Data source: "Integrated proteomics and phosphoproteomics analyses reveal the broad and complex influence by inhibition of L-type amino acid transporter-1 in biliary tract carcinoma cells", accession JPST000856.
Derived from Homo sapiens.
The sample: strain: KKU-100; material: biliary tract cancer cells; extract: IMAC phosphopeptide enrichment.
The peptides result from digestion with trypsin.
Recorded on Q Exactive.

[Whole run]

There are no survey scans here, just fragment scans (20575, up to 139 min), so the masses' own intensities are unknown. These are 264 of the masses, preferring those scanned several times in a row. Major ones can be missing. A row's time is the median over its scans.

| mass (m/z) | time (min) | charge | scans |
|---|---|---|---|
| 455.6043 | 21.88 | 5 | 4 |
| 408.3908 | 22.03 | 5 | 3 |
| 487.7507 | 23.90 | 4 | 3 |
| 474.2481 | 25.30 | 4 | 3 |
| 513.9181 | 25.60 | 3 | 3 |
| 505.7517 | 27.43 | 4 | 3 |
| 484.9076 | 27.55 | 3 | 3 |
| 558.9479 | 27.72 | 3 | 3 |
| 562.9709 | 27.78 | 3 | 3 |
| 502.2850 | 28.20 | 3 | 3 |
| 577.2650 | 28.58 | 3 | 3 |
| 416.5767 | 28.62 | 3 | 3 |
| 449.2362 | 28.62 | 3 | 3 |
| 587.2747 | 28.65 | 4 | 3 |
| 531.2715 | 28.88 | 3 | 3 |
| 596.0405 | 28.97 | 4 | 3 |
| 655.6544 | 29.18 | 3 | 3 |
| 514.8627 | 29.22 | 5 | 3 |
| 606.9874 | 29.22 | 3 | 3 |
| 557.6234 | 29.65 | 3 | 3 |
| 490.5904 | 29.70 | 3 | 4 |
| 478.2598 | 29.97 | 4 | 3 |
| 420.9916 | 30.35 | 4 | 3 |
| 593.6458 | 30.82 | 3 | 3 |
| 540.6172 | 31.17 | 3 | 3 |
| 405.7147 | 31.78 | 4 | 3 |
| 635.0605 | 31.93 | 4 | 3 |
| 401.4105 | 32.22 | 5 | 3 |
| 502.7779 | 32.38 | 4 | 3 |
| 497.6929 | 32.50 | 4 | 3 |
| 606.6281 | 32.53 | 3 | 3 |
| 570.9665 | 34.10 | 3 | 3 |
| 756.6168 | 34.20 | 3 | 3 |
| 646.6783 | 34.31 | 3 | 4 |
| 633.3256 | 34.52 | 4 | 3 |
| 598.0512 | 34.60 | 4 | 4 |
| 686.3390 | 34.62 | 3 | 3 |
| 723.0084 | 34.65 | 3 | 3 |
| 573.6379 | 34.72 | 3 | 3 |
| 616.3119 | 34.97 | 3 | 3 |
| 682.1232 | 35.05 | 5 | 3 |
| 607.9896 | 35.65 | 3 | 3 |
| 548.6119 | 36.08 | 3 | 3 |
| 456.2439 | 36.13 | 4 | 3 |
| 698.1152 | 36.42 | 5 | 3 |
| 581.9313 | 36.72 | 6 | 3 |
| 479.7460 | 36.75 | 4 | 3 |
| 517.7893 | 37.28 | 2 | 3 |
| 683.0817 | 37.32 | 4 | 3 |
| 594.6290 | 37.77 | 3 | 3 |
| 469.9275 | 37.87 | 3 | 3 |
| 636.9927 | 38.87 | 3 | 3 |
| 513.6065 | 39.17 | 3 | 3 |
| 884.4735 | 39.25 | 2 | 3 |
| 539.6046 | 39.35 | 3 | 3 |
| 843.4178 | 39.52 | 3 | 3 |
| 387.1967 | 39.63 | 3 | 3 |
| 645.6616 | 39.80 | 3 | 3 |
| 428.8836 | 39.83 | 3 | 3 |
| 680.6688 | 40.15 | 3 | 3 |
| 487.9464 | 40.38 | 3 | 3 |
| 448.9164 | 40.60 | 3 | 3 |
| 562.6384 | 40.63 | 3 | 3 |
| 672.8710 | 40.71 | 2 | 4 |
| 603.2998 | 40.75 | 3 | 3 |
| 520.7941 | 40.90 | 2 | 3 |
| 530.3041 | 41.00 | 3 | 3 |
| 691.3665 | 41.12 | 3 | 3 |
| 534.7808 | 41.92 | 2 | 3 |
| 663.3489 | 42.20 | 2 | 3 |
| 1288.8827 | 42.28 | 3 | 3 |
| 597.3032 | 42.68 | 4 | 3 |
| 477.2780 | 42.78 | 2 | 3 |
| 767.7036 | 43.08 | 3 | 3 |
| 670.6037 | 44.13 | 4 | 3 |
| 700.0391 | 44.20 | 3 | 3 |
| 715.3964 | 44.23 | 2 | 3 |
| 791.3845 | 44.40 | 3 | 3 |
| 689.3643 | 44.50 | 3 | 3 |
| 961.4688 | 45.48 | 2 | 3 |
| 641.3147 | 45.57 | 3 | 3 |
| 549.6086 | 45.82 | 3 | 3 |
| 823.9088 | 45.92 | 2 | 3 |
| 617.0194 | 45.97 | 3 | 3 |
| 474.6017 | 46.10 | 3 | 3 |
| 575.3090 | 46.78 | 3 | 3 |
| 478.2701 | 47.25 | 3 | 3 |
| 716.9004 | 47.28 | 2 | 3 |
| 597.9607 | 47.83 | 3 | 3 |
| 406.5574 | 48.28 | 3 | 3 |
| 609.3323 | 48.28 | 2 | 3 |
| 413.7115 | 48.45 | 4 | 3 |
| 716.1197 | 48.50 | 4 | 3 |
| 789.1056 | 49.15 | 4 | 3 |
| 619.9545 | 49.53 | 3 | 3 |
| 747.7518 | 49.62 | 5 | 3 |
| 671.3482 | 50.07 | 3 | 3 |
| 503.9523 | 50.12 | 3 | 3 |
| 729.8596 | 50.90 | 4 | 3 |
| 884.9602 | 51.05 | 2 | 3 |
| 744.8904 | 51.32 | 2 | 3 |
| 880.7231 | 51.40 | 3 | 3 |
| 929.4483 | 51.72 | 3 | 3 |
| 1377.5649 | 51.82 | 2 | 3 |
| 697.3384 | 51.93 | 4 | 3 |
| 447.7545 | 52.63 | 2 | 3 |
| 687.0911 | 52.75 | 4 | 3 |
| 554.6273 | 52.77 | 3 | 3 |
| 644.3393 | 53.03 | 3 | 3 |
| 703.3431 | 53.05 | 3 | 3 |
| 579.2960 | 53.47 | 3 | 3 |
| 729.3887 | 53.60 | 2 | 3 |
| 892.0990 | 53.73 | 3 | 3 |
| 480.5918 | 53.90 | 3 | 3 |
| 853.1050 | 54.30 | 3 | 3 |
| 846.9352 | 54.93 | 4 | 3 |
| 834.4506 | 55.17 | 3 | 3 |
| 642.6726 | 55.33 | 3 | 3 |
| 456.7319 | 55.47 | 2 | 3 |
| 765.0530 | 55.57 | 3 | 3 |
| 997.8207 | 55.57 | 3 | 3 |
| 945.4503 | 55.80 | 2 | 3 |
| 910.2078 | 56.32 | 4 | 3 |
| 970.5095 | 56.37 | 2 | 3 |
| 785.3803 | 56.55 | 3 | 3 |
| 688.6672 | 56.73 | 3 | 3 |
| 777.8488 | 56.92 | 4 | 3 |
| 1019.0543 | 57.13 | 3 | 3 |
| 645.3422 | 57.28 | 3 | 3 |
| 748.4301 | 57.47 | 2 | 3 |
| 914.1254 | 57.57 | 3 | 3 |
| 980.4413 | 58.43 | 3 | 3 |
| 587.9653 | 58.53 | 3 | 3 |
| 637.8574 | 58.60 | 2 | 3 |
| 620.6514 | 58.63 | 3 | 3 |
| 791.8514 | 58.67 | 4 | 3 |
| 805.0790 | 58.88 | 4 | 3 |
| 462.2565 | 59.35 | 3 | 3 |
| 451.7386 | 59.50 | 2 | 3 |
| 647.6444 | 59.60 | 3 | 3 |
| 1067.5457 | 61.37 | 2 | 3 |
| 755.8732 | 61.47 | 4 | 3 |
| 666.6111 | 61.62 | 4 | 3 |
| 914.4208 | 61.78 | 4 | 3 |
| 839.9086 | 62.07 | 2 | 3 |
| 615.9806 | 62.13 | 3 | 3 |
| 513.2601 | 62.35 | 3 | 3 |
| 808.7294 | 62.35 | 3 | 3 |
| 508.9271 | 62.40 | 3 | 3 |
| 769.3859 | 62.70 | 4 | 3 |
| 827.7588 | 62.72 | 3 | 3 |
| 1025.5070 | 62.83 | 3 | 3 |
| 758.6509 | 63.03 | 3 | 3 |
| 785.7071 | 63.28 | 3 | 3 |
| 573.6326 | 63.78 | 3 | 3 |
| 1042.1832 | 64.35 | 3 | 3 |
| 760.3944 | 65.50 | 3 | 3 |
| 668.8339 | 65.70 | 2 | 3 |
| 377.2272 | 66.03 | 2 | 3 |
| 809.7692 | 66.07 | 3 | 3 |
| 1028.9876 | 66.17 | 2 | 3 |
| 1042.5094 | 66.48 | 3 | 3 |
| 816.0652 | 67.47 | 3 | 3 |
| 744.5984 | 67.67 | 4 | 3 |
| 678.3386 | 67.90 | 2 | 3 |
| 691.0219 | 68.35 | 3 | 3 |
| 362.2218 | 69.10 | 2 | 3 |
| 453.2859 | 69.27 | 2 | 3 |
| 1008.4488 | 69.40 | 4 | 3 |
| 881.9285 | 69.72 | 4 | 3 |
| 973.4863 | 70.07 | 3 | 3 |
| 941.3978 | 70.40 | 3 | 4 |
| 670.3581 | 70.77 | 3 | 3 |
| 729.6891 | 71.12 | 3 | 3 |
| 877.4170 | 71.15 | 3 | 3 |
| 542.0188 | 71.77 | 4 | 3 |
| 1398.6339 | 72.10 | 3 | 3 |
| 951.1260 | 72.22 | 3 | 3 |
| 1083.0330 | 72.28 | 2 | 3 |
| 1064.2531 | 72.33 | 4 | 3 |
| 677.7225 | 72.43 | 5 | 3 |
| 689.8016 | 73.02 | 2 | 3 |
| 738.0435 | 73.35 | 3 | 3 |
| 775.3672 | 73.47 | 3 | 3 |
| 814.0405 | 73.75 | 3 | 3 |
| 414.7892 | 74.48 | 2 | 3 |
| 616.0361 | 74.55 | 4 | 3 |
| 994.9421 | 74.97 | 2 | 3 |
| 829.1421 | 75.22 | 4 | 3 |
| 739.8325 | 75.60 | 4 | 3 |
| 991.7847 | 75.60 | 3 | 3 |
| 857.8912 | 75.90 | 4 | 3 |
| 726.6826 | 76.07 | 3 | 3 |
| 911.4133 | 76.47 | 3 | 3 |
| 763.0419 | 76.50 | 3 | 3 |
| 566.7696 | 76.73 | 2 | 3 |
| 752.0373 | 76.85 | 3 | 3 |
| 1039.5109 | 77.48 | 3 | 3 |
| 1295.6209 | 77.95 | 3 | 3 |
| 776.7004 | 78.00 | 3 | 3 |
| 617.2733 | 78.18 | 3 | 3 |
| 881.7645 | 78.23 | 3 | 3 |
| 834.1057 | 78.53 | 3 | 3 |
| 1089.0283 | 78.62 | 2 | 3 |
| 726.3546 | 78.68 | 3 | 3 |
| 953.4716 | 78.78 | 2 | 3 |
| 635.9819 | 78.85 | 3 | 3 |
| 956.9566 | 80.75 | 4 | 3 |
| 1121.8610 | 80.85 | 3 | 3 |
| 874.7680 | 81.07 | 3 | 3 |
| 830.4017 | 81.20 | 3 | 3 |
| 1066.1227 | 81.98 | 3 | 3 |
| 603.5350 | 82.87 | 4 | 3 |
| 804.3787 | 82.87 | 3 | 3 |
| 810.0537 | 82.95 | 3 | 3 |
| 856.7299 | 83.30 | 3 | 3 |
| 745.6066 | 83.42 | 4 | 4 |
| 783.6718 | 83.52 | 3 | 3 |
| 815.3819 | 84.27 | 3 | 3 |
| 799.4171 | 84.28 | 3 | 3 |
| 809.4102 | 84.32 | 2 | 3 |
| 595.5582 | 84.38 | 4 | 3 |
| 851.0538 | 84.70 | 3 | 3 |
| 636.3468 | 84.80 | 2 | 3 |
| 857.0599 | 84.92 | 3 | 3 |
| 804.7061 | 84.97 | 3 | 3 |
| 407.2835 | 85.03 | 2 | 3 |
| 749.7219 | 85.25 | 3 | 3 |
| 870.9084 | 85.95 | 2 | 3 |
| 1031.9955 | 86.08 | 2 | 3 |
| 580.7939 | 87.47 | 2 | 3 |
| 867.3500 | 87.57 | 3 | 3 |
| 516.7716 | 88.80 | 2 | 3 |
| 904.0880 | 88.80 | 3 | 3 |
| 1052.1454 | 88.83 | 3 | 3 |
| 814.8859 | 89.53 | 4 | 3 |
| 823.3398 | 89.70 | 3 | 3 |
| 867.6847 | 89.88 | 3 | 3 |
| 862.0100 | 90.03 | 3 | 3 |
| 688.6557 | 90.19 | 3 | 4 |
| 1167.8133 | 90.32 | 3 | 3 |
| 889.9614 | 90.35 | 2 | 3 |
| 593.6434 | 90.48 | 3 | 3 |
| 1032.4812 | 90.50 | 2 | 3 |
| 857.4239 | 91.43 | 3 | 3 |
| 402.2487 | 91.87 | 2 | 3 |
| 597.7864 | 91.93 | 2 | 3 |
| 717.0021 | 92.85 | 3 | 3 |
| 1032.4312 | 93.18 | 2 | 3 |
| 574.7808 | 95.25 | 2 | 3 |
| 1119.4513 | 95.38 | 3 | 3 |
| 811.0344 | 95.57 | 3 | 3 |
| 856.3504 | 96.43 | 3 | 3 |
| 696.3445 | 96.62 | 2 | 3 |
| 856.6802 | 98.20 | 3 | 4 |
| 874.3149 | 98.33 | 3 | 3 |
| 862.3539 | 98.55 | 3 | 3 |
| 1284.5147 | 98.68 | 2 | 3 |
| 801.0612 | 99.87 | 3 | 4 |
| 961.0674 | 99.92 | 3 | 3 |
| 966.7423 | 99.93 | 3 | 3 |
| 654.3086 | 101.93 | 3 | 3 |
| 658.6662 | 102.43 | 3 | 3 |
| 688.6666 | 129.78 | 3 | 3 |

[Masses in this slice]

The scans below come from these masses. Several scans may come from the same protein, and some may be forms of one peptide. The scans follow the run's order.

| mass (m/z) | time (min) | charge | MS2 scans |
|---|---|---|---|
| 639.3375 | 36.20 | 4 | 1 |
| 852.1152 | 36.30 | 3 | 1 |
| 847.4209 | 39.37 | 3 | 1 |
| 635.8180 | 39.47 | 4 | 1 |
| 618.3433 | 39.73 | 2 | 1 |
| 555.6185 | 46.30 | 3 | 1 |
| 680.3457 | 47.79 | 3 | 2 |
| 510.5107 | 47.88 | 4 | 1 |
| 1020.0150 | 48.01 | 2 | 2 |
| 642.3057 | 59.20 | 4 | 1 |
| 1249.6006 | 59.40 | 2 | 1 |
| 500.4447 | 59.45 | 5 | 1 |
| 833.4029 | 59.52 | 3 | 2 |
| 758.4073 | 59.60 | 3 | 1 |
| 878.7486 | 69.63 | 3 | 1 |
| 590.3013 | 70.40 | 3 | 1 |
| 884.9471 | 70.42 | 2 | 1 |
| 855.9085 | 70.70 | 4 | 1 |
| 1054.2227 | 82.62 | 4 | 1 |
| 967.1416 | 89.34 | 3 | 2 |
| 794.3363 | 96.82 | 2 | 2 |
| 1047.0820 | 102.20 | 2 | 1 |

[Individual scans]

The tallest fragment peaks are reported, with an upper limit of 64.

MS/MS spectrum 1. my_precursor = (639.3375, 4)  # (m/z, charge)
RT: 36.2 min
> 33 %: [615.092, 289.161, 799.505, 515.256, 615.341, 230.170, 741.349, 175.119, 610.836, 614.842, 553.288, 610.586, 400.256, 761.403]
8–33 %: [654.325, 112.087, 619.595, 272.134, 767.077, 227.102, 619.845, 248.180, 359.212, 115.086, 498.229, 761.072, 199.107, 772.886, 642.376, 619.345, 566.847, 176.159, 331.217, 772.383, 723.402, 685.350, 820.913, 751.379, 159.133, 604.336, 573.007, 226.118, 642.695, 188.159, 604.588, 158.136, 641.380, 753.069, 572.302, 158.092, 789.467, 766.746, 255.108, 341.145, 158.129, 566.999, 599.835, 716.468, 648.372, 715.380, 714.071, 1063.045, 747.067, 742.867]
Interpretation: [+229.1629]-EK[+229.1629]T[+79.9663]PPRPQGQRPEPENR
Match confidence: firm
From: E3 ubiquitin-protein ligase RNF185 (RNF185, Q96GF1)
Peak labels: Imm-R-NH3 = 112.087, y1-NH3+ = 158.092, y1+ = 175.119, int(PE-CO) = 199.107, int(PQ) = 226.118, int(PE) = 227.102, whole tag = 230.170, y2-NH3+ = 272.134, y2+ = 289.161, a1+ = 331.217, int(PEN) = 341.145, b1+ = 359.212, b3-H3PO4++ = 400.256, y4-NH3+ = 498.229, y4+ = 515.256, y14+++ = 553.288, precursor-H3PO4++++ = 614.842, precursor-H3PO4++++ isotope = 615.092, b6-H2O++ = 615.341, y11++ = 654.325, b2+ = 716.468, y6+ = 741.349, y13-NH3++ = 772.383, y13-NH3++ isotope = 772.886, b3-H3PO4+ = 799.505, y14-NH3++ = 820.913

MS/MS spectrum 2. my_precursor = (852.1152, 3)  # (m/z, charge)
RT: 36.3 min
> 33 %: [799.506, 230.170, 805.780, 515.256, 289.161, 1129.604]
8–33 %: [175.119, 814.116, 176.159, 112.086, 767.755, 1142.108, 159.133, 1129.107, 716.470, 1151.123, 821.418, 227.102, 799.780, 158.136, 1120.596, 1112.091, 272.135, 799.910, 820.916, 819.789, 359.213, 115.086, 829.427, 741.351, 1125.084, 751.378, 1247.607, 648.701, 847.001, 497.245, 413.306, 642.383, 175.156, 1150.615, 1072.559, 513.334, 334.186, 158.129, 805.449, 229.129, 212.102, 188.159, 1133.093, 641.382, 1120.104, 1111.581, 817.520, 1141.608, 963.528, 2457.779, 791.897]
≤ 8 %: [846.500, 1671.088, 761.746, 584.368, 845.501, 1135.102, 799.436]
The same neutral mass as scan 1, at another charge and at about the same time. The peaks in common include that scan's b1+, b2+, y1+, y2+, y4+ and y6+.
Interpretation: [+229.1629]-EK[+229.1629]T[+79.9663]PPRPQGQRPEPENR
Match confidence: good
From: E3 ubiquitin-protein ligase RNF185 (RNF185, Q96GF1)
Peak labels: Imm-R-NH3 = 112.086, y1+ = 175.119, whole tag = 230.170, y2-NH3+ = 272.135, y2+ = 289.161, b1+ = 359.213, y4-H2O+ = 497.245, y4+ = 515.256, b2+ = 716.470, y6+ = 741.351, b3-H3PO4+ = 799.506, y14++ = 829.427, b15-NH3++ = 1125.084

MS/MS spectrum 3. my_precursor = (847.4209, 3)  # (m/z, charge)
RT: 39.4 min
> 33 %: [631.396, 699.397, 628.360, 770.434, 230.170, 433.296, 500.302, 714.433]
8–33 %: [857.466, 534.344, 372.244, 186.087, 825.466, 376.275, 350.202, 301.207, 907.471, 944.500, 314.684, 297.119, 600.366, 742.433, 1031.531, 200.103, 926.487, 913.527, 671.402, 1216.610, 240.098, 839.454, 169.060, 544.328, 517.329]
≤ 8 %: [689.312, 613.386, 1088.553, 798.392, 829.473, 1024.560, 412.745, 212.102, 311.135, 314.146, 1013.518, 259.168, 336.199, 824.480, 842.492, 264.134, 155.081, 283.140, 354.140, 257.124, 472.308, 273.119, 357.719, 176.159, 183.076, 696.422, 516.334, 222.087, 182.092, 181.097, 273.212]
Interpretation: [+229.1629]-AAQQAASSSGQGQQAQT[+79.9663]PTGK[+229.1629]
Match confidence: firm
From: Casein kinase I isoform alpha (CSNK1A1, P48729)
Peak labels: int(GQ) = 186.087, int(AQ) = 200.103, whole tag = 230.170, int(QQ) = 257.124, int(SGQ) = 273.119, a1+ = 273.212, b1+ = 301.207, int(QGQ) = 314.146, y5-H3PO4++ = 357.719, b2+ = 372.244, y1+ = 376.275, y2+ = 433.296, a3+ = 472.308, b3+ = 500.302, y3-H2O+ = 516.334, y3+ = 534.344, a4+ = 600.366, y4-H2O+ = 613.386, b4+ = 628.360, y4+ = 631.396, a5+ = 671.402, b5+ = 699.397, y5-H3PO4+ = 714.433, b6+ = 770.434, a7+ = 829.473, b7-H2O+ = 839.454, y6-H3PO4+ = 842.492, b7+ = 857.466, y7-H3PO4+ = 913.527, b8-H2O+ = 926.487, b8+ = 944.500, b9-H2O+ = 1013.518, b9+ = 1031.531, b10+ = 1088.553, b11+ = 1216.610

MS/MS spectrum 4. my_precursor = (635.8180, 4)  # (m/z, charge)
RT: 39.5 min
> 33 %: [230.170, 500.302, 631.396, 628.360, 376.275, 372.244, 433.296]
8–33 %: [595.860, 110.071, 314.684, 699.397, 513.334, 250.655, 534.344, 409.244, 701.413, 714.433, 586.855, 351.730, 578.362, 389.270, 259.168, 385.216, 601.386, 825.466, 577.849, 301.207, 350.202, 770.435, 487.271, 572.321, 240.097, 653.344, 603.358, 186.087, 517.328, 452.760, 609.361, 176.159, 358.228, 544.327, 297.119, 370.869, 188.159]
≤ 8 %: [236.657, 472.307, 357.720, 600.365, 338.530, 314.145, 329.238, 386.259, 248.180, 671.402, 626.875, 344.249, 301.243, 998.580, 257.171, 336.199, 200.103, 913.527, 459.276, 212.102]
Same neutral mass as scan 3, at another charge and at about the same time. The peaks in common include that scan's b3+, b4+, b5+, b6+, y1+, y2+, y3+ and y4+.
Interpretation: [+229.1629]-AAQQAASSSGQGQQAQT[+79.9663]PTGK[+229.1629]
Match confidence: firm
From: Casein kinase I isoform alpha (CSNK1A1, P48729)
Peak labels: whole tag = 230.170, b1+ = 301.207, int(QGQ) = 314.145, a2+ = 344.249, y5-H3PO4++ = 357.720, b2+ = 372.244, y1+ = 376.275, y2+ = 433.296, a3+ = 472.307, b3+ = 500.302, y3+ = 534.344, a4+ = 600.365, b4+ = 628.360, y4+ = 631.396, a5+ = 671.402, b5+ = 699.397, y5-H3PO4+ = 714.433, b6+ = 770.435, y7-H3PO4+ = 913.527

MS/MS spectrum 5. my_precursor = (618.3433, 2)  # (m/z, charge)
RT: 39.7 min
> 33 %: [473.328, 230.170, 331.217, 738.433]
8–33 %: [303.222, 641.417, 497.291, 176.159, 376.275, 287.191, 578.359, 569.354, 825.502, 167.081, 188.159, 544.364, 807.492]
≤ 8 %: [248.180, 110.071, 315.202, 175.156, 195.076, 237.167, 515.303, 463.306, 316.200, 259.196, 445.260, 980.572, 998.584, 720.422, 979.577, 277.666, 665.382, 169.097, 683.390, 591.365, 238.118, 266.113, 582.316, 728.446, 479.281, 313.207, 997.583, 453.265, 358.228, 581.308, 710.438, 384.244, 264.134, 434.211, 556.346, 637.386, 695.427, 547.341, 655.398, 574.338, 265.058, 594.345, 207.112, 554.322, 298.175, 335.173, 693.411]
Interpretation: [+229.1629]-TPS[+79.9663]PAPK[+229.1629]
Match confidence: tentative
Other contenders: [+229.1629]-T[+79.9663]PSPAPK[+229.1629] [tentative]
The site of the modification is ambiguous.
From: Putative methyltransferase NSUN5C (NSUN5P2, Q63ZY6) (or a close relative)
Peak labels (first sequence): int(PA) = 169.097, whole tag = 230.170, int(PS[+79.9663]) = 265.058, a1+ = 303.222, b1+ = 331.217, y1+ = 376.275, y2+ = 473.328, b3-H3PO4+ = 497.291, y3+ = 544.364, precursor-H3PO4++ = 569.354, b4-H3PO4+ = 594.345, y4+ = 641.417, b5-H3PO4+ = 665.382, y5-H3PO4+ = 710.438, y6-H3PO4+ = 807.492

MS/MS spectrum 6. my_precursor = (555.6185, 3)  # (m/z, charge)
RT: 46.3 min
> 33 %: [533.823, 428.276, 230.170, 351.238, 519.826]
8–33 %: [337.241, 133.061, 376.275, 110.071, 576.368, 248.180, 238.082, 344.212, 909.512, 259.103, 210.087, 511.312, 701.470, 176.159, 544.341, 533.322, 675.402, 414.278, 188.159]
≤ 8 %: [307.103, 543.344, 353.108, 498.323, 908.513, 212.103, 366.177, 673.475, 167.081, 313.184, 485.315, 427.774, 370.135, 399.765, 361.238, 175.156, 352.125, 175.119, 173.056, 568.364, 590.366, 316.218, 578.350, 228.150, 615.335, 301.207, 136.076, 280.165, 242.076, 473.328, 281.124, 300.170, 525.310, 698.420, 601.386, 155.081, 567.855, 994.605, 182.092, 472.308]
Interpretation: [+229.1629]-NK[+229.1629]PGPNIES[+79.9663]GN
Match confidence: firm
From: Eukaryotic translation initiation factor 5B (EIF5B, O60841)
Peak labels: y1+ = 133.061, y2-NH3+ = 173.056, whole tag = 230.170, y3-H3PO4+ = 259.103, a1+ = 316.218, b1+ = 344.212, b2++ = 351.238, int(PGPN) = 366.177, b3++ = 399.765, b4++ = 428.276, b6-NH3++ = 525.310, b6++ = 533.823, b7++ = 590.366, a2+ = 673.475, b2+ = 701.470

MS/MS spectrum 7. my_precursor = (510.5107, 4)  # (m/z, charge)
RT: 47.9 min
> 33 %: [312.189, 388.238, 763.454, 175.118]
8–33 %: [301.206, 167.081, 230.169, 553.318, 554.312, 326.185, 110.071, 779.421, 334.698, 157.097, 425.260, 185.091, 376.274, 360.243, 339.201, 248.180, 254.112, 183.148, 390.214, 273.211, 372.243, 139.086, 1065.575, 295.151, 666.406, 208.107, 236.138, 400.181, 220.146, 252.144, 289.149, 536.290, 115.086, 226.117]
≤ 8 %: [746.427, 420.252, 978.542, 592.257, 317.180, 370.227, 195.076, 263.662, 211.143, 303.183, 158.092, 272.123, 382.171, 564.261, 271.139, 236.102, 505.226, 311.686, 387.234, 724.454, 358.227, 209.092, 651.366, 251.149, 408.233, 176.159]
Interpretation: [+229.1629]-ASPS[+79.9663]PQPSSQPLQIHR
Match confidence: firm
From: Echinoderm microtubule-associated protein-like 4 (EML4, Q9HC35)
Peak labels: Imm-H = 110.071, int(SP-CO) = 157.097, y1-NH3+ = 158.092, int(SP-H2O) = 167.081, y1+ = 175.118, int(PL-CO) = 183.148, int(SP) = 185.091, int(PL) = 211.143, int(PQ) = 226.117, whole tag = 230.169, int(IH) = 251.149, int(PSS-H2O) = 254.112, int(PSS) = 272.123, a1+ = 273.211, y2-NH3+ = 295.151, b1+ = 301.206, int(QPL) = 339.201, a2+ = 360.243, b2-H2O+ = 370.227, b2+ = 388.238, int(QPSS) = 400.181, y3-NH3+ = 408.233, y3+ = 425.260, y4-NH3+ = 536.290, y4+ = 553.318, b4-H3PO4+ = 554.312, b5-H3PO4+ = 651.366, y5+ = 666.406, y6-NH3+ = 746.427, y6+ = 763.454, b6-H3PO4+ = 779.421, y8+ = 978.542, y9+ = 1065.575

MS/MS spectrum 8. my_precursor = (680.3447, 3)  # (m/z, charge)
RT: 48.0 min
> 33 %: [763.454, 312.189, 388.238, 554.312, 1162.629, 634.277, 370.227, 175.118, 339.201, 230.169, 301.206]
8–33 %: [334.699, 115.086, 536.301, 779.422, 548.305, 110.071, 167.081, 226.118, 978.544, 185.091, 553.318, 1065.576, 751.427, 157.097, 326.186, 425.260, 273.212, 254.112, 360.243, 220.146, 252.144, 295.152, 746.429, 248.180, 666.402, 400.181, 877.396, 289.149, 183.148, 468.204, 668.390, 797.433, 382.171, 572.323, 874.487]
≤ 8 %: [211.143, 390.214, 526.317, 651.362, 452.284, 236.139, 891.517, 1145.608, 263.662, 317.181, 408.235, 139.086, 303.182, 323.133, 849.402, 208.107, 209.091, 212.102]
Same neutral mass as scan 7, at another charge and at about the same time. A modification may sit on another residue here, which would move the fragments between the two sites. Recurring here: that scan's b1+, y1+, y3+, y4+, y5+, y6+, y8+ and y9+.
Interpretation: [+229.1629]-AS[+79.9663]PSPQPSSQPLQIHR
Match confidence: fair
Other contenders: [+229.1629]-ASPS[+79.9663]PQPSSQPLQIHR [speculative]
The site of the modification is ambiguous.
From: Echinoderm microtubule-associated protein-like 4 (EML4, Q9HC35)
Peak labels (first sequence): Imm-H = 110.071, int(PS-CO) = 157.097, int(PS-H2O) = 167.081, y1+ = 175.118, int(PL-CO) = 183.148, int(PS) = 185.091, int(PL) = 211.143, int(PQ) = 226.118, whole tag = 230.169, a1+ = 273.212, y2-NH3+ = 295.152, b1+ = 301.206, int(QPL) = 339.201, b2-H3PO4+ = 370.227, int(QPSS) = 400.181, y3-NH3+ = 408.235, y3+ = 425.260, int(PLQI) = 452.284, b2+ = 468.204, y4+ = 553.318, b4-H3PO4+ = 554.312, b4-H2O+ = 634.277, b5-H3PO4+ = 651.362, y5+ = 666.402, y6-NH3+ = 746.429, y6+ = 763.454, b6-H3PO4+ = 779.422, a6+ = 849.402, y7-NH3+ = 874.487, b6+ = 877.396, y7+ = 891.517, y8+ = 978.544, y9+ = 1065.576, y10-NH3+ = 1145.608, y10+ = 1162.629

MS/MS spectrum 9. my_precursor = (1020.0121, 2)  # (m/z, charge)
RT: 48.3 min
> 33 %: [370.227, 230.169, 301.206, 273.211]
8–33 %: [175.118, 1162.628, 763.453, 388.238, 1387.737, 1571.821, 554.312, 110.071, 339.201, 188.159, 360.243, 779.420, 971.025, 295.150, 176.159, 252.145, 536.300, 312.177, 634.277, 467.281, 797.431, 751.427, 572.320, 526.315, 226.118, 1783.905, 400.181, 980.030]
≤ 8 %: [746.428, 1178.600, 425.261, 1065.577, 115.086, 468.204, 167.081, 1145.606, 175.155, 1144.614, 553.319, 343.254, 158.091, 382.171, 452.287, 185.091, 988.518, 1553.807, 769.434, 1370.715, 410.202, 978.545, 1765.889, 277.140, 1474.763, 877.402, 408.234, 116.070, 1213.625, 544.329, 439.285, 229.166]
Same neutral mass as scan 7, in a different charge state and at about the same time. A modification may sit on another residue here, which would move the fragments between the two sites. The peaks in common include scan 7's b1+, y1+, y3+, y4+, y6+, y8+ and y9+.
Interpretation: [+229.1629]-AS[+79.9663]PSPQPSSQPLQIHR
Match confidence: good
From: Echinoderm microtubule-associated protein-like 4 (EML4, Q9HC35)
Peak labels: Imm-H = 110.071, y1-NH3+ = 158.091, int(PS-H2O) = 167.081, y1+ = 175.118, int(PS) = 185.091, int(PQ) = 226.118, whole tag = 230.169, a1+ = 273.211, y2-NH3+ = 295.150, b1+ = 301.206, y2+ = 312.177, int(QPL) = 339.201, b2-H3PO4+ = 370.227, int(QPSS) = 400.181, y3-NH3+ = 408.234, int(PSPQ) = 410.202, y3+ = 425.261, int(PLQI) = 452.287, b3-H3PO4+ = 467.281, b2+ = 468.204, y4+ = 553.319, b4-H3PO4+ = 554.312, b4-H2O+ = 634.277, y6-NH3+ = 746.428, y6+ = 763.453, b6-H3PO4+ = 779.420, b6+ = 877.402, precursor-H3PO4++ = 971.025, y8+ = 978.545, y9+ = 1065.577, y10-H2O+ = 1144.614, y10-NH3+ = 1145.606, y10+ = 1162.628, b10-H3PO4+ = 1178.600, y12-NH3+ = 1370.715, y12+ = 1387.737, y13+ = 1474.763, y14-H2O+ = 1553.807, y14+ = 1571.821

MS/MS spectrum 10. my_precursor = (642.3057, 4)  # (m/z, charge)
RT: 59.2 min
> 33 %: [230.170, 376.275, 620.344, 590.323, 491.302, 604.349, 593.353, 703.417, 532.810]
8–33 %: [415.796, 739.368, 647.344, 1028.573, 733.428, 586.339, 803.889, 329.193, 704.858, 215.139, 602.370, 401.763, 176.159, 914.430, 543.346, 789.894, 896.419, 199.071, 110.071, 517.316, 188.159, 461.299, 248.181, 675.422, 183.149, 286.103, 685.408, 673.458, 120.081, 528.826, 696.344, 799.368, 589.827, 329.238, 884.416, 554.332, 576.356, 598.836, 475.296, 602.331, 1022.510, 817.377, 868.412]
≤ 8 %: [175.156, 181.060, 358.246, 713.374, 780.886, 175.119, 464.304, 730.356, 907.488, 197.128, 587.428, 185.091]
Interpretation: [+229.1629]-K[+229.1629]QSFDDNDS[+79.9663]EELEDK[+229.1629]
Match confidence: good
From: Eukaryotic translation initiation factor 5B (EIF5B, O60841)
Peak labels: Imm-F = 120.081, whole tag = 230.170, b2++ = 358.246, y1+ = 376.275, b3++ = 401.763, b4++ = 475.296, y2+ = 491.302, b5++ = 532.810, b1+ = 587.428, b6++ = 590.323, y3-H2O+ = 602.331, y3+ = 620.344, b7++ = 647.344, b8-NH3++ = 696.344, b8++ = 704.858, y4+ = 733.428, b9-H3PO4++ = 739.368, b10-H3PO4++ = 803.889, b11-H3PO4++ = 868.412

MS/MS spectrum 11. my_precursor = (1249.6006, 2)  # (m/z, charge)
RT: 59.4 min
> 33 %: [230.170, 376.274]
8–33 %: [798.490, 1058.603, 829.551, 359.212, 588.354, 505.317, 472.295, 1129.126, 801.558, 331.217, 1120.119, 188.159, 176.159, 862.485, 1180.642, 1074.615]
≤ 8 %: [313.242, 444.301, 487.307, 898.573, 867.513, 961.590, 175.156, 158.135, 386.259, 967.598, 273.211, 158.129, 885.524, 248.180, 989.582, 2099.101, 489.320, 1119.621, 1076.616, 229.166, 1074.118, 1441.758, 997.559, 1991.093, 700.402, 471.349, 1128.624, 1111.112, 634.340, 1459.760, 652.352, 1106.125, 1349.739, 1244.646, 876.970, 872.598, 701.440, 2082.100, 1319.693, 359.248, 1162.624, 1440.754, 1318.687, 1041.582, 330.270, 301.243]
Interpretation: [+229.1629]-EIK[+229.1629]C[+57.0215]S[+79.9663]PSES[+79.9663]PLM[+15.9949]EK[+229.1629]
Match confidence: tentative
Other contenders: [+229.1629]-EIK[+229.1629]C[+57.0215]SPS[+79.9663]ES[+79.9663]PLM[+15.9949]EK[+229.1629] [speculative]; [+229.1629]-EIK[+229.1629]C[+57.0215]S[+79.9663]PS[+79.9663]ESPLM[+15.9949]EK[+229.1629] [speculative]
The site of the modification is ambiguous.
From: Sodium-dependent phosphate transporter 1 (SLC20A1, Q8WUM9)
Peak labels (first sequence): whole tag = 230.170, a1+ = 331.217, b1+ = 359.212, y1-NH3+ = 359.248, y1+ = 376.274, a2+ = 444.301, b2+ = 472.295, y2-H2O+ = 487.307, y2+ = 505.317, y3-CH4SO+ = 588.354, y3-H2O+ = 634.340, y3+ = 652.352, y4-CH4SO+ = 701.440, y5-CH4SO+ = 798.490, a3+ = 801.558, b3+ = 829.551, y5+ = 862.485, a4+ = 961.590, b4+ = 989.582, b5-H3PO4+ = 1058.603, y9-H3PO4+ = 1244.646

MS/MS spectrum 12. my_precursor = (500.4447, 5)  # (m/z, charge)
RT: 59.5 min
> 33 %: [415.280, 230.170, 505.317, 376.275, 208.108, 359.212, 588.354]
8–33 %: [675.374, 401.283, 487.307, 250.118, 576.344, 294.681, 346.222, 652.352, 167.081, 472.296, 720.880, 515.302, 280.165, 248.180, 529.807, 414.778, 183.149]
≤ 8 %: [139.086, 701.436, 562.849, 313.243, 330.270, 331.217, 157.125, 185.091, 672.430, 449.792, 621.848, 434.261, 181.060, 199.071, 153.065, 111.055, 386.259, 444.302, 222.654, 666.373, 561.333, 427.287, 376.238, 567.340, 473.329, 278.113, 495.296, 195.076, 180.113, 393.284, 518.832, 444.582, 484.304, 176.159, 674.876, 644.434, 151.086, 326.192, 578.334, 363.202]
Interpretation: [+229.1629]-EIK[+229.1629]C[+57.0215]S[+79.9663]PSES[+79.9663]PLM[+15.9949]EK[+229.1629]
Match confidence: good
From: Sodium-dependent phosphate transporter 1 (SLC20A1, Q8WUM9)
Peak labels: whole tag = 230.170, a1+ = 331.217, b1+ = 359.212, y1+ = 376.275, b3++ = 415.280, a2+ = 444.302, b2+ = 472.296, y2-H2O+ = 487.307, b4++ = 495.296, y2+ = 505.317, b5-H3PO4++ = 529.807, b6-H3PO4++ = 578.334, y3-CH4SO+ = 588.354, b7-H3PO4++ = 621.848, y3+ = 652.352, y4-CH4SO+ = 701.436

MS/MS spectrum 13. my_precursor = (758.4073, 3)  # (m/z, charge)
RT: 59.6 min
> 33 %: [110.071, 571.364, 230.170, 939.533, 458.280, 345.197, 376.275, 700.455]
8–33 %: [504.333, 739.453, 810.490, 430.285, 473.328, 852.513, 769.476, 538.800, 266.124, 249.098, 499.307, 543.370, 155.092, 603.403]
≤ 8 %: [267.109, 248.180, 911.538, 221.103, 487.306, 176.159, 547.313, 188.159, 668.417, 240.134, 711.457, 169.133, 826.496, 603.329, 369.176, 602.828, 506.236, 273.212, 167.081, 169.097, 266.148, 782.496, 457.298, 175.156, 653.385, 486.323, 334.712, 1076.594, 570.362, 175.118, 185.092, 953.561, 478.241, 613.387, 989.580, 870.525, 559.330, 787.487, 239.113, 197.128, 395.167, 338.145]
Interpretation: [+229.1629]-DILPAAEHQTTS[+79.9663]PVQK[+229.1629]
Match confidence: tentative
Other contenders: [+229.1629]-DILPAAEHQTT[+79.9663]SPVQK[+229.1629] [speculative]; [+229.1629]-DILPAAEHQT[+79.9663]TSPVQK[+229.1629] [speculative]
The site of the modification is ambiguous.
From: Zinc finger protein 551 (ZNF551, Q7Z340)
Peak labels (first sequence): Imm-H = 110.071, int(PA) = 169.097, int(PV-CO) = 169.133, int(PV) = 197.128, whole tag = 230.170, int(EH-CO) = 239.113, int(PAA) = 240.134, int(EH-H2O) = 249.098, int(HQ) = 266.124, int(EH) = 267.109, int(AEH) = 338.145, b1+ = 345.197, int(PAAE) = 369.176, y1+ = 376.275, int(EHQ) = 395.167, a2+ = 430.285, b2+ = 458.280, y2-H2O+ = 486.323, y2-NH3+ = 487.306, y2+ = 504.333, int(PAAEH) = 506.236, b8++ = 538.800, a3+ = 543.370, b3+ = 571.364, b9++ = 602.828, b9++ isotope = 603.329, y3+ = 603.403, b4+ = 668.417, y4+ = 700.455, a5+ = 711.457, b5+ = 739.453, y5-H3PO4+ = 769.476, a6+ = 782.496, b6+ = 810.490, y6-H3PO4+ = 870.525, a7+ = 911.538, b7+ = 939.533, b8+ = 1076.594

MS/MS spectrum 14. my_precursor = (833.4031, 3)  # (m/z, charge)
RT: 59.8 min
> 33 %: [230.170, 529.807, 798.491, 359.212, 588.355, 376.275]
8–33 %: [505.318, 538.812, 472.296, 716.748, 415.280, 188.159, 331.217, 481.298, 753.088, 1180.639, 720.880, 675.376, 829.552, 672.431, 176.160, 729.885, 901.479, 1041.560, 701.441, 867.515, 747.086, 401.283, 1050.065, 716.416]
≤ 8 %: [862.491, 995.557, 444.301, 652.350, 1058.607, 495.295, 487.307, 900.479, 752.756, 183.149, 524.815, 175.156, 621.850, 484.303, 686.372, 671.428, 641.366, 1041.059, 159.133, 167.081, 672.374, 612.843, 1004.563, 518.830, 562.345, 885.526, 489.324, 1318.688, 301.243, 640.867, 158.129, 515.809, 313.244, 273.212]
The same neutral mass as scan 12, at another charge and at about the same time. Shared peaks include scan 12's b1+, b2+, b3++, b4++, y1+, y2+ and y3+.
Interpretation: [+229.1629]-EIK[+229.1629]C[+57.0215]S[+79.9663]PSES[+79.9663]PLM[+15.9949]EK[+229.1629]
Match confidence: fair
Other contenders: [+229.1629]-EIK[+229.1629]C[+57.0215]SPS[+79.9663]ES[+79.9663]PLM[+15.9949]EK[+229.1629] [speculative]
The site of the modification is ambiguous.
From: Sodium-dependent phosphate transporter 1 (SLC20A1, Q8WUM9)
Peak labels (first sequence): whole tag = 230.170, a1+ = 331.217, b1+ = 359.212, y1+ = 376.275, b3++ = 415.280, a2+ = 444.301, b2+ = 472.296, y2-H2O+ = 487.307, b4++ = 495.295, y2+ = 505.318, b5-H3PO4++ = 529.807, y3-CH4SO+ = 588.355, b7-H3PO4++ = 621.850, y3+ = 652.350, b8-H3PO4++ = 686.372, y4-CH4SO+ = 701.441, y5-CH4SO+ = 798.491, b3+ = 829.552, y5+ = 862.491, b5-H3PO4+ = 1058.607

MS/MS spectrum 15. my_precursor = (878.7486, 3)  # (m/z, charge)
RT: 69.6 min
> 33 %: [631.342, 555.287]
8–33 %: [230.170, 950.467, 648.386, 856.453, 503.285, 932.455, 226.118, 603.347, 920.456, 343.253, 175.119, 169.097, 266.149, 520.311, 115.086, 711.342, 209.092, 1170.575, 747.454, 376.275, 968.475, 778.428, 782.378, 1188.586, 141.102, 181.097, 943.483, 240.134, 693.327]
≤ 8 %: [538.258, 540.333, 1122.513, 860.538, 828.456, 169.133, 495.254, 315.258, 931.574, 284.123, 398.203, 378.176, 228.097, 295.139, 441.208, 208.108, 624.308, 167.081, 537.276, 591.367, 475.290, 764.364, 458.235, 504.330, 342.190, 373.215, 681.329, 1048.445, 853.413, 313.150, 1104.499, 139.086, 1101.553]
Interpretation: [+229.1629]-LC[+57.0215]QPQSTGSLLGDPAASS[+79.9663]PPGER
Match confidence: good
From: RNA polymerase II elongation factor ELL (ELL, P55199)
Peak labels: int(PA-CO) = 141.102, int(PA) = 169.097, y1+ = 175.119, y3++ = 181.097, int(QP) = 226.118, whole tag = 230.170, int(PAA) = 240.134, int(DPA) = 284.123, int(PQS-H2O) = 295.139, int(PQS) = 313.150, a1+ = 315.258, b1+ = 343.253, y4-NH3+ = 441.208, y4+ = 458.235, a2+ = 475.290, b2+ = 503.285, y5-H2O+ = 537.276, y5-NH3+ = 538.258, y5+ = 555.287, a3+ = 603.347, y6-H3PO4+ = 624.308, b3+ = 631.342, y7-H3PO4+ = 711.342, y8-H3PO4+ = 782.378, a5+ = 828.456, y9-H3PO4+ = 853.413, b5+ = 856.453, b6+ = 943.483, y10-H3PO4+ = 950.467, y10+ = 1048.445, b8+ = 1101.553, y12-H3PO4+ = 1122.513, b9-H2O+ = 1170.575, b9+ = 1188.586

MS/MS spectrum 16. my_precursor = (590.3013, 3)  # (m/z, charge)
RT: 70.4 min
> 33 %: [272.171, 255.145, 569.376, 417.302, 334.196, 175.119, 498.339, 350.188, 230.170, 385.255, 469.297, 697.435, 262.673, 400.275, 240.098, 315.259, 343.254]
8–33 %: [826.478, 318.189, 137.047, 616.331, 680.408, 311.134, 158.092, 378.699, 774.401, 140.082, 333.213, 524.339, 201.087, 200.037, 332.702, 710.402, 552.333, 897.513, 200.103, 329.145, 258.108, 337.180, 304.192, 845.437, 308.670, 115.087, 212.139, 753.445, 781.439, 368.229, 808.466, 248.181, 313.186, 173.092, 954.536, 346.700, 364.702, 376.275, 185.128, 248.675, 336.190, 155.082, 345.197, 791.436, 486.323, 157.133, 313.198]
Interpretation: [+229.1629]-IGS[+79.9663]M[+15.9949]TGAEQALLPR
Match confidence: good
Other contenders: [+229.1629]-IGSM[+15.9949]T[+79.9663]GAEQALLPR [speculative]
The site of the modification is ambiguous.
From: Anion exchange protein 2 (SLC4A2, P04920)
Peak labels (first sequence): int(AL-CO) = 157.133, y1-NH3+ = 158.092, int(AE-CO) = 173.092, y1+ = 175.119, int(AL) = 185.128, int(QA) = 200.103, int(AE) = 201.087, whole tag = 230.170, int(EQ-H2O) = 240.098, y2-NH3+ = 255.145, int(EQ) = 258.108, y2+ = 272.171, int(AEQ-H2O) = 311.134, int(QAL) = 313.186, a1+ = 315.259, int(AEQ) = 329.145, b1+ = 343.254, y3-NH3+ = 368.229, y3+ = 385.255, b2+ = 400.275, b3-H3PO4+ = 469.297, y4+ = 498.339, y5+ = 569.376, b4-H3PO4+ = 616.331, y6-NH3+ = 680.408, y6+ = 697.435, b6-H3PO4+ = 774.401, y7-H2O+ = 808.466, y7+ = 826.478, b7-H3PO4+ = 845.437, y8+ = 897.513, y9+ = 954.536

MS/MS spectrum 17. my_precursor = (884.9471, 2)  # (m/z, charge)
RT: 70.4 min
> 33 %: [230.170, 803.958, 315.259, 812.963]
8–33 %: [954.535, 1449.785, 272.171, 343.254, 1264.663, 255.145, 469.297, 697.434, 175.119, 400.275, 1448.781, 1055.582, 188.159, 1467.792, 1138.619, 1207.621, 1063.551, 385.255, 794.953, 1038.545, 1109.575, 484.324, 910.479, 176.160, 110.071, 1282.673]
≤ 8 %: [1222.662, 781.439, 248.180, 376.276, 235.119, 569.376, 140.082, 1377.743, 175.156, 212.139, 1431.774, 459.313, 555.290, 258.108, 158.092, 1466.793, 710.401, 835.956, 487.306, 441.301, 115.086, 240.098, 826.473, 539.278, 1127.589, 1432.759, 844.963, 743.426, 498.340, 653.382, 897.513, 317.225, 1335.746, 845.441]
Same neutral mass as scan 16, at another charge and at about the same time. Shared peaks include that scan's y2+, y3+, y4+, y5+, y6+, y7+, y8+ and y9+.
Interpretation: [+229.1629]-IGS[+79.9663]M[+15.9949]TGAEQALLPR
Match confidence: good
From: Anion exchange protein 2 (SLC4A2, P04920)
Peak labels: y1-NH3+ = 158.092, y1+ = 175.119, whole tag = 230.170, int(GAE-H2O) = 240.098, y2-NH3+ = 255.145, int(GAE) = 258.108, y2+ = 272.171, a1+ = 315.259, b1+ = 343.254, y3+ = 385.255, b2+ = 400.275, b3-H3PO4+ = 469.297, y4+ = 498.340, a3+ = 539.278, y5+ = 569.376, y6+ = 697.434, y7+ = 826.473, precursor-H3PO4++ = 835.956, b7-H3PO4+ = 845.441, y8+ = 897.513, y9+ = 954.535, y10+ = 1055.582, y11-CH4SO+ = 1138.619

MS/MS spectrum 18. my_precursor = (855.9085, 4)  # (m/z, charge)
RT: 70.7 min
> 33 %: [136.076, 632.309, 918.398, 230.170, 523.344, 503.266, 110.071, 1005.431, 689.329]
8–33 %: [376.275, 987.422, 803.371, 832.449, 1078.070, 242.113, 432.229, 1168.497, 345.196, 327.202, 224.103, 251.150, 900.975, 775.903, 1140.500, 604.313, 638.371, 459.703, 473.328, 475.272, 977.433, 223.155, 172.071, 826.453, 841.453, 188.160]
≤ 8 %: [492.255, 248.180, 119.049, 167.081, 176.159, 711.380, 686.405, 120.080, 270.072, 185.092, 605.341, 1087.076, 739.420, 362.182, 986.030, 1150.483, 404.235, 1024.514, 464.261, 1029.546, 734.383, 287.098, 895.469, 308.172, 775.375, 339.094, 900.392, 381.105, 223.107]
Interpretation: [+229.1629]-DSAEGNDSYPSGIHLELQRES[+79.9663]STDFK[+229.1629]
Match confidence: good
Other contenders: [+229.1629]-DSAEGNDSYPSGIHLELQRESS[+79.9663]TDFK[+229.1629] [speculative]
The site of the modification is ambiguous.
From: Sulfate transporter (SLC26A2, P50443)
Peak labels (first sequence): Imm-H = 110.071, Imm-F = 120.080, Imm-Y = 136.076, int(PS-H2O) = 167.081, int(GN) = 172.071, int(PS) = 185.092, int(IH-CO) = 223.155, int(PSG-H2O) = 224.103, whole tag = 230.170, int(PSG) = 242.113, int(IH) = 251.150, int(GND) = 287.098, int(GIH) = 308.172, b1+ = 345.196, y1+ = 376.275, a2+ = 404.235, b2+ = 432.229, a3+ = 475.272, int(PSGIH) = 492.255, b3+ = 503.266, y2+ = 523.344, a4+ = 604.313, int(PSGIHL) = 605.341, b4+ = 632.309, y3+ = 638.371, b5+ = 689.329, y10-H3PO4++ = 711.380, y4+ = 739.420, a6+ = 775.375, y11-H3PO4++ = 775.903, b6+ = 803.371, y5+ = 826.453, y12-H3PO4++ = 832.449, y6-H3PO4+ = 895.469, b7-H2O+ = 900.392, y13-H3PO4++ = 900.975, b7+ = 918.398, a8+ = 977.433, y15-H3PO4++ = 986.030, b8-H2O+ = 987.422, b8+ = 1005.431, y7-H3PO4+ = 1024.514, y16-H3PO4++ = 1029.546, y17-H3PO4++ = 1078.070, a9+ = 1140.500, b9-H2O+ = 1150.483, b9+ = 1168.497

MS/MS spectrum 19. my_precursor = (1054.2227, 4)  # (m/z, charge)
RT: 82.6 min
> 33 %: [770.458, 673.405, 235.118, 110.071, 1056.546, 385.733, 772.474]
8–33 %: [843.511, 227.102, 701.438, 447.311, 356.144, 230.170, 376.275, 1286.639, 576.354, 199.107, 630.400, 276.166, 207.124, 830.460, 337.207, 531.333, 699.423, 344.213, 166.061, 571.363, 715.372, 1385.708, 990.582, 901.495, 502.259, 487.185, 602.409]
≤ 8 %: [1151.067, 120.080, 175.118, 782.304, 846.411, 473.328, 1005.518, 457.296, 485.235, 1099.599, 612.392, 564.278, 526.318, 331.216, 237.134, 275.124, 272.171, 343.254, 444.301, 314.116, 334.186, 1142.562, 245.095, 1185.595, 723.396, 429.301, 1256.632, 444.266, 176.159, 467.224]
Interpretation: [+229.1629]-NIS[+79.9663]AGS[+79.9663]LGSLLGHHHGQGAES[+79.9663]DPHVTEPLMGGVPETR
Match confidence: speculative
Other contenders: [+229.1629]-NIS[+79.9663]AGSLGS[+79.9663]LLGHHHGQGAES[+79.9663]DPHVTEPLMGGVPETR [speculative]; [+229.1629]-NIS[+79.9663]AGS[+79.9663]LGS[+79.9663]LLGHHHGQGAESDPHVTEPLMGGVPETR [speculative]
The site of the modification is ambiguous.
From: Anion exchange protein 2 (SLC4A2, P04920)
Peak labels (first sequence): Imm-H = 110.071, y1+ = 175.118, whole tag = 230.170, y2+ = 276.166, int(PHV) = 334.186, b1+ = 344.213, a2+ = 429.301, b2+ = 457.296, int(HVTE) = 467.224, y4-NH3+ = 485.235, y4+ = 502.259, b3-H3PO4+ = 526.318, int(PHVTE) = 564.278, y7+ = 715.372, y8+ = 846.411, y10+ = 1056.546, y11+ = 1185.595, y12+ = 1286.639, y13+ = 1385.708

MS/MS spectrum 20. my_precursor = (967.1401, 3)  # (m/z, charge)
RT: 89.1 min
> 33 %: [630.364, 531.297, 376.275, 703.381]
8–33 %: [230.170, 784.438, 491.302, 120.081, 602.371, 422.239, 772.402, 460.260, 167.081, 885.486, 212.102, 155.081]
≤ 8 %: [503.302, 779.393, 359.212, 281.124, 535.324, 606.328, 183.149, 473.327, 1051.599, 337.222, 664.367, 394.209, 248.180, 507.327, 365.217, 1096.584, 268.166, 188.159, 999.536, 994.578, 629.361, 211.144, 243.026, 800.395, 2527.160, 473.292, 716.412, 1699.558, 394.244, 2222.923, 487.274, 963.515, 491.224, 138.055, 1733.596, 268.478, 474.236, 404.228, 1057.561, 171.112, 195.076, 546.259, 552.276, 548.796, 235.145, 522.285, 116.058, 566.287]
Interpretation: none found

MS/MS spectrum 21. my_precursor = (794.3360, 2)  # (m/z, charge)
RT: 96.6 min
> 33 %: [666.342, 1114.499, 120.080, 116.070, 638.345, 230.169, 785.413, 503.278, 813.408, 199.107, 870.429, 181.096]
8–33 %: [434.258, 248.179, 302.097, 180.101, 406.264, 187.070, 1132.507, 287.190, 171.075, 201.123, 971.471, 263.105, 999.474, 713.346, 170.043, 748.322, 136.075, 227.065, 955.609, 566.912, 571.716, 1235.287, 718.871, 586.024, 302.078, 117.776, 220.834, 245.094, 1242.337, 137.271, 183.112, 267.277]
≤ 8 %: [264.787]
Interpretation: [+229.1629]-GFS[+79.9663]YFGEDLM[+15.9949]P
Match confidence: firm
From: Protein kinase C epsilon type (PRKCE, Q02156)
Peak labels: y1+ = 116.070, Imm-F = 120.080, Imm-Y = 136.075, int(GE) = 187.070, y2-CH4SO+ = 199.107, whole tag = 230.169, y2-H2O+ = 245.094, y2+ = 263.105, b1+ = 287.190, int(GED) = 302.097, a2+ = 406.264, b2+ = 434.258, b3-H3PO4+ = 503.278, b4-H3PO4+ = 666.342, b5-H3PO4+ = 813.408, b6-H3PO4+ = 870.429, b7-H3PO4+ = 999.474, b8-H3PO4+ = 1114.499

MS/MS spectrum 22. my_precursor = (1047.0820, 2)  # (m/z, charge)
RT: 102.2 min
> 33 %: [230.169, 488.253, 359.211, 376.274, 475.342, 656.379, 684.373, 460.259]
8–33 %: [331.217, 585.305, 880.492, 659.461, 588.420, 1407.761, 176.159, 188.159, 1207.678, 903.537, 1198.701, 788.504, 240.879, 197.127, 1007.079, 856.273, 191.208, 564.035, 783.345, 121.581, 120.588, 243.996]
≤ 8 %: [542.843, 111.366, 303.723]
Interpretation: [+229.1629]-EEPVLT[+79.9663]LVDEAIVK[+229.1629]
Match confidence: firm
From: Protein kinase C epsilon type (PRKCE, Q02156)
Peak labels: int(PV) = 197.127, whole tag = 230.169, a1+ = 331.217, b1+ = 359.211, y1+ = 376.274, a2+ = 460.259, y2+ = 475.342, b2+ = 488.253, b3+ = 585.305, y3+ = 588.420, a4+ = 656.379, y4+ = 659.461, b4+ = 684.373, y5+ = 788.504, b6-H3PO4+ = 880.492, y6+ = 903.537, b9-H3PO4+ = 1207.678, b11-H3PO4+ = 1407.761

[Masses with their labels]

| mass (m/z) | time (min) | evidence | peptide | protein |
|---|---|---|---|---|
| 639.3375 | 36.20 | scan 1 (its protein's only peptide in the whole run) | [+229.1629]-EK[+229.1629]T[+79.9663]PPRPQGQRPEPENR | RNF185 (rests on one peptide) |
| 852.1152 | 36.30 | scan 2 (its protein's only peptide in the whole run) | [+229.1629]-EK[+229.1629]T[+79.9663]PPRPQGQRPEPENR | RNF185 (rests on one peptide) |
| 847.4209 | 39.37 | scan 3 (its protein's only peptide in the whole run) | [+229.1629]-AAQQAASSSGQGQQAQT[+79.9663]PTGK[+229.1629] | CSNK1A1 (rests on one peptide) |
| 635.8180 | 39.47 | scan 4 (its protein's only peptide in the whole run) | [+229.1629]-AAQQAASSSGQGQQAQT[+79.9663]PTGK[+229.1629] | CSNK1A1 (rests on one peptide) |
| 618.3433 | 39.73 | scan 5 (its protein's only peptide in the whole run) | [+229.1629]-TPS[+79.9663]PAPK[+229.1629] (site uncertain) | NSUN5P2 (or a close relative) (rests on one peptide) |
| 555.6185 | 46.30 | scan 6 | [+229.1629]-NK[+229.1629]PGPNIES[+79.9663]GN | EIF5B |
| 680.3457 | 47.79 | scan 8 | [+229.1629]-AS[+79.9663]PSPQPSSQPLQIHR (site uncertain) | EML4 |
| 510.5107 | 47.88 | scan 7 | [+229.1629]-ASPS[+79.9663]PQPSSQPLQIHR | EML4 |
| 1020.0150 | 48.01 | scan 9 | [+229.1629]-AS[+79.9663]PSPQPSSQPLQIHR | EML4 |
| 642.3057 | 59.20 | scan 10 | [+229.1629]-K[+229.1629]QSFDDNDS[+79.9663]EELEDK[+229.1629] | EIF5B |
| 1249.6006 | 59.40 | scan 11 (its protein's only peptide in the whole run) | [+229.1629]-EIK[+229.1629]C[+57.0215]S[+79.9663]PSES[+79.9663]PLM[+15.9949]EK[+229.1629] (site uncertain) | SLC20A1 (rests on one peptide) |
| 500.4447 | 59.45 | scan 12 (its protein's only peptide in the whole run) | [+229.1629]-EIK[+229.1629]C[+57.0215]S[+79.9663]PSES[+79.9663]PLM[+15.9949]EK[+229.1629] | SLC20A1 (rests on one peptide) |
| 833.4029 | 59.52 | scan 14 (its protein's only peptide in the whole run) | [+229.1629]-EIK[+229.1629]C[+57.0215]S[+79.9663]PSES[+79.9663]PLM[+15.9949]EK[+229.1629] (site uncertain) | SLC20A1 (rests on one peptide) |
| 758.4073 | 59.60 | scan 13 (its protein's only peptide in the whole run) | [+229.1629]-DILPAAEHQTTS[+79.9663]PVQK[+229.1629] (site uncertain) | ZNF551 (rests on one peptide) |
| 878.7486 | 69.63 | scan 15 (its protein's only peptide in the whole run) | [+229.1629]-LC[+57.0215]QPQSTGSLLGDPAASS[+79.9663]PPGER | ELL (rests on one peptide) |
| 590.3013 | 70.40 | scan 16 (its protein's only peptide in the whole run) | [+229.1629]-IGS[+79.9663]M[+15.9949]TGAEQALLPR (site uncertain) | SLC4A2 (rests on one peptide) |
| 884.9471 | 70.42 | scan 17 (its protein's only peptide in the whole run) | [+229.1629]-IGS[+79.9663]M[+15.9949]TGAEQALLPR | SLC4A2 (rests on one peptide) |
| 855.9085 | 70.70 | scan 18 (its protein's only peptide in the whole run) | [+229.1629]-DSAEGNDSYPSGIHLELQRES[+79.9663]STDFK[+229.1629] (site uncertain) | SLC26A2 (rests on one peptide) |
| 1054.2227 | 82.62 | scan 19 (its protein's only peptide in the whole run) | [+229.1629]-NIS[+79.9663]AGS[+79.9663]LGSLLGHHHGQGAES[+79.9663]DPHVTEPLMGGVPETR (site uncertain) | SLC4A2 (rests on one peptide) |
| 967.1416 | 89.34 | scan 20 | unknown | - |
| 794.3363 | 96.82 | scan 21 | [+229.1629]-GFS[+79.9663]YFGEDLM[+15.9949]P | PRKCE |
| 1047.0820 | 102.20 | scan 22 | [+229.1629]-EEPVLT[+79.9663]LVDEAIVK[+229.1629] | PRKCE |

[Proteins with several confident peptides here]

- Scans 6 and 10: 2 peptides of Eukaryotic translation initiation factor 5B (EIF5B, O60841). These scans cover residues 105-119 and 206-216 of its 1220 residues.
- Scans 16, 17 and 19: 2 peptides of Anion exchange protein 2 (SLC4A2, P04920). These scans cover residues 241-254 and 441-477 of its 1241 residues.
- Scans 21 and 22: 2 peptides of Protein kinase C epsilon type (PRKCE, Q02156). These scans cover residues 705-718 and 727-737 of its 737 residues.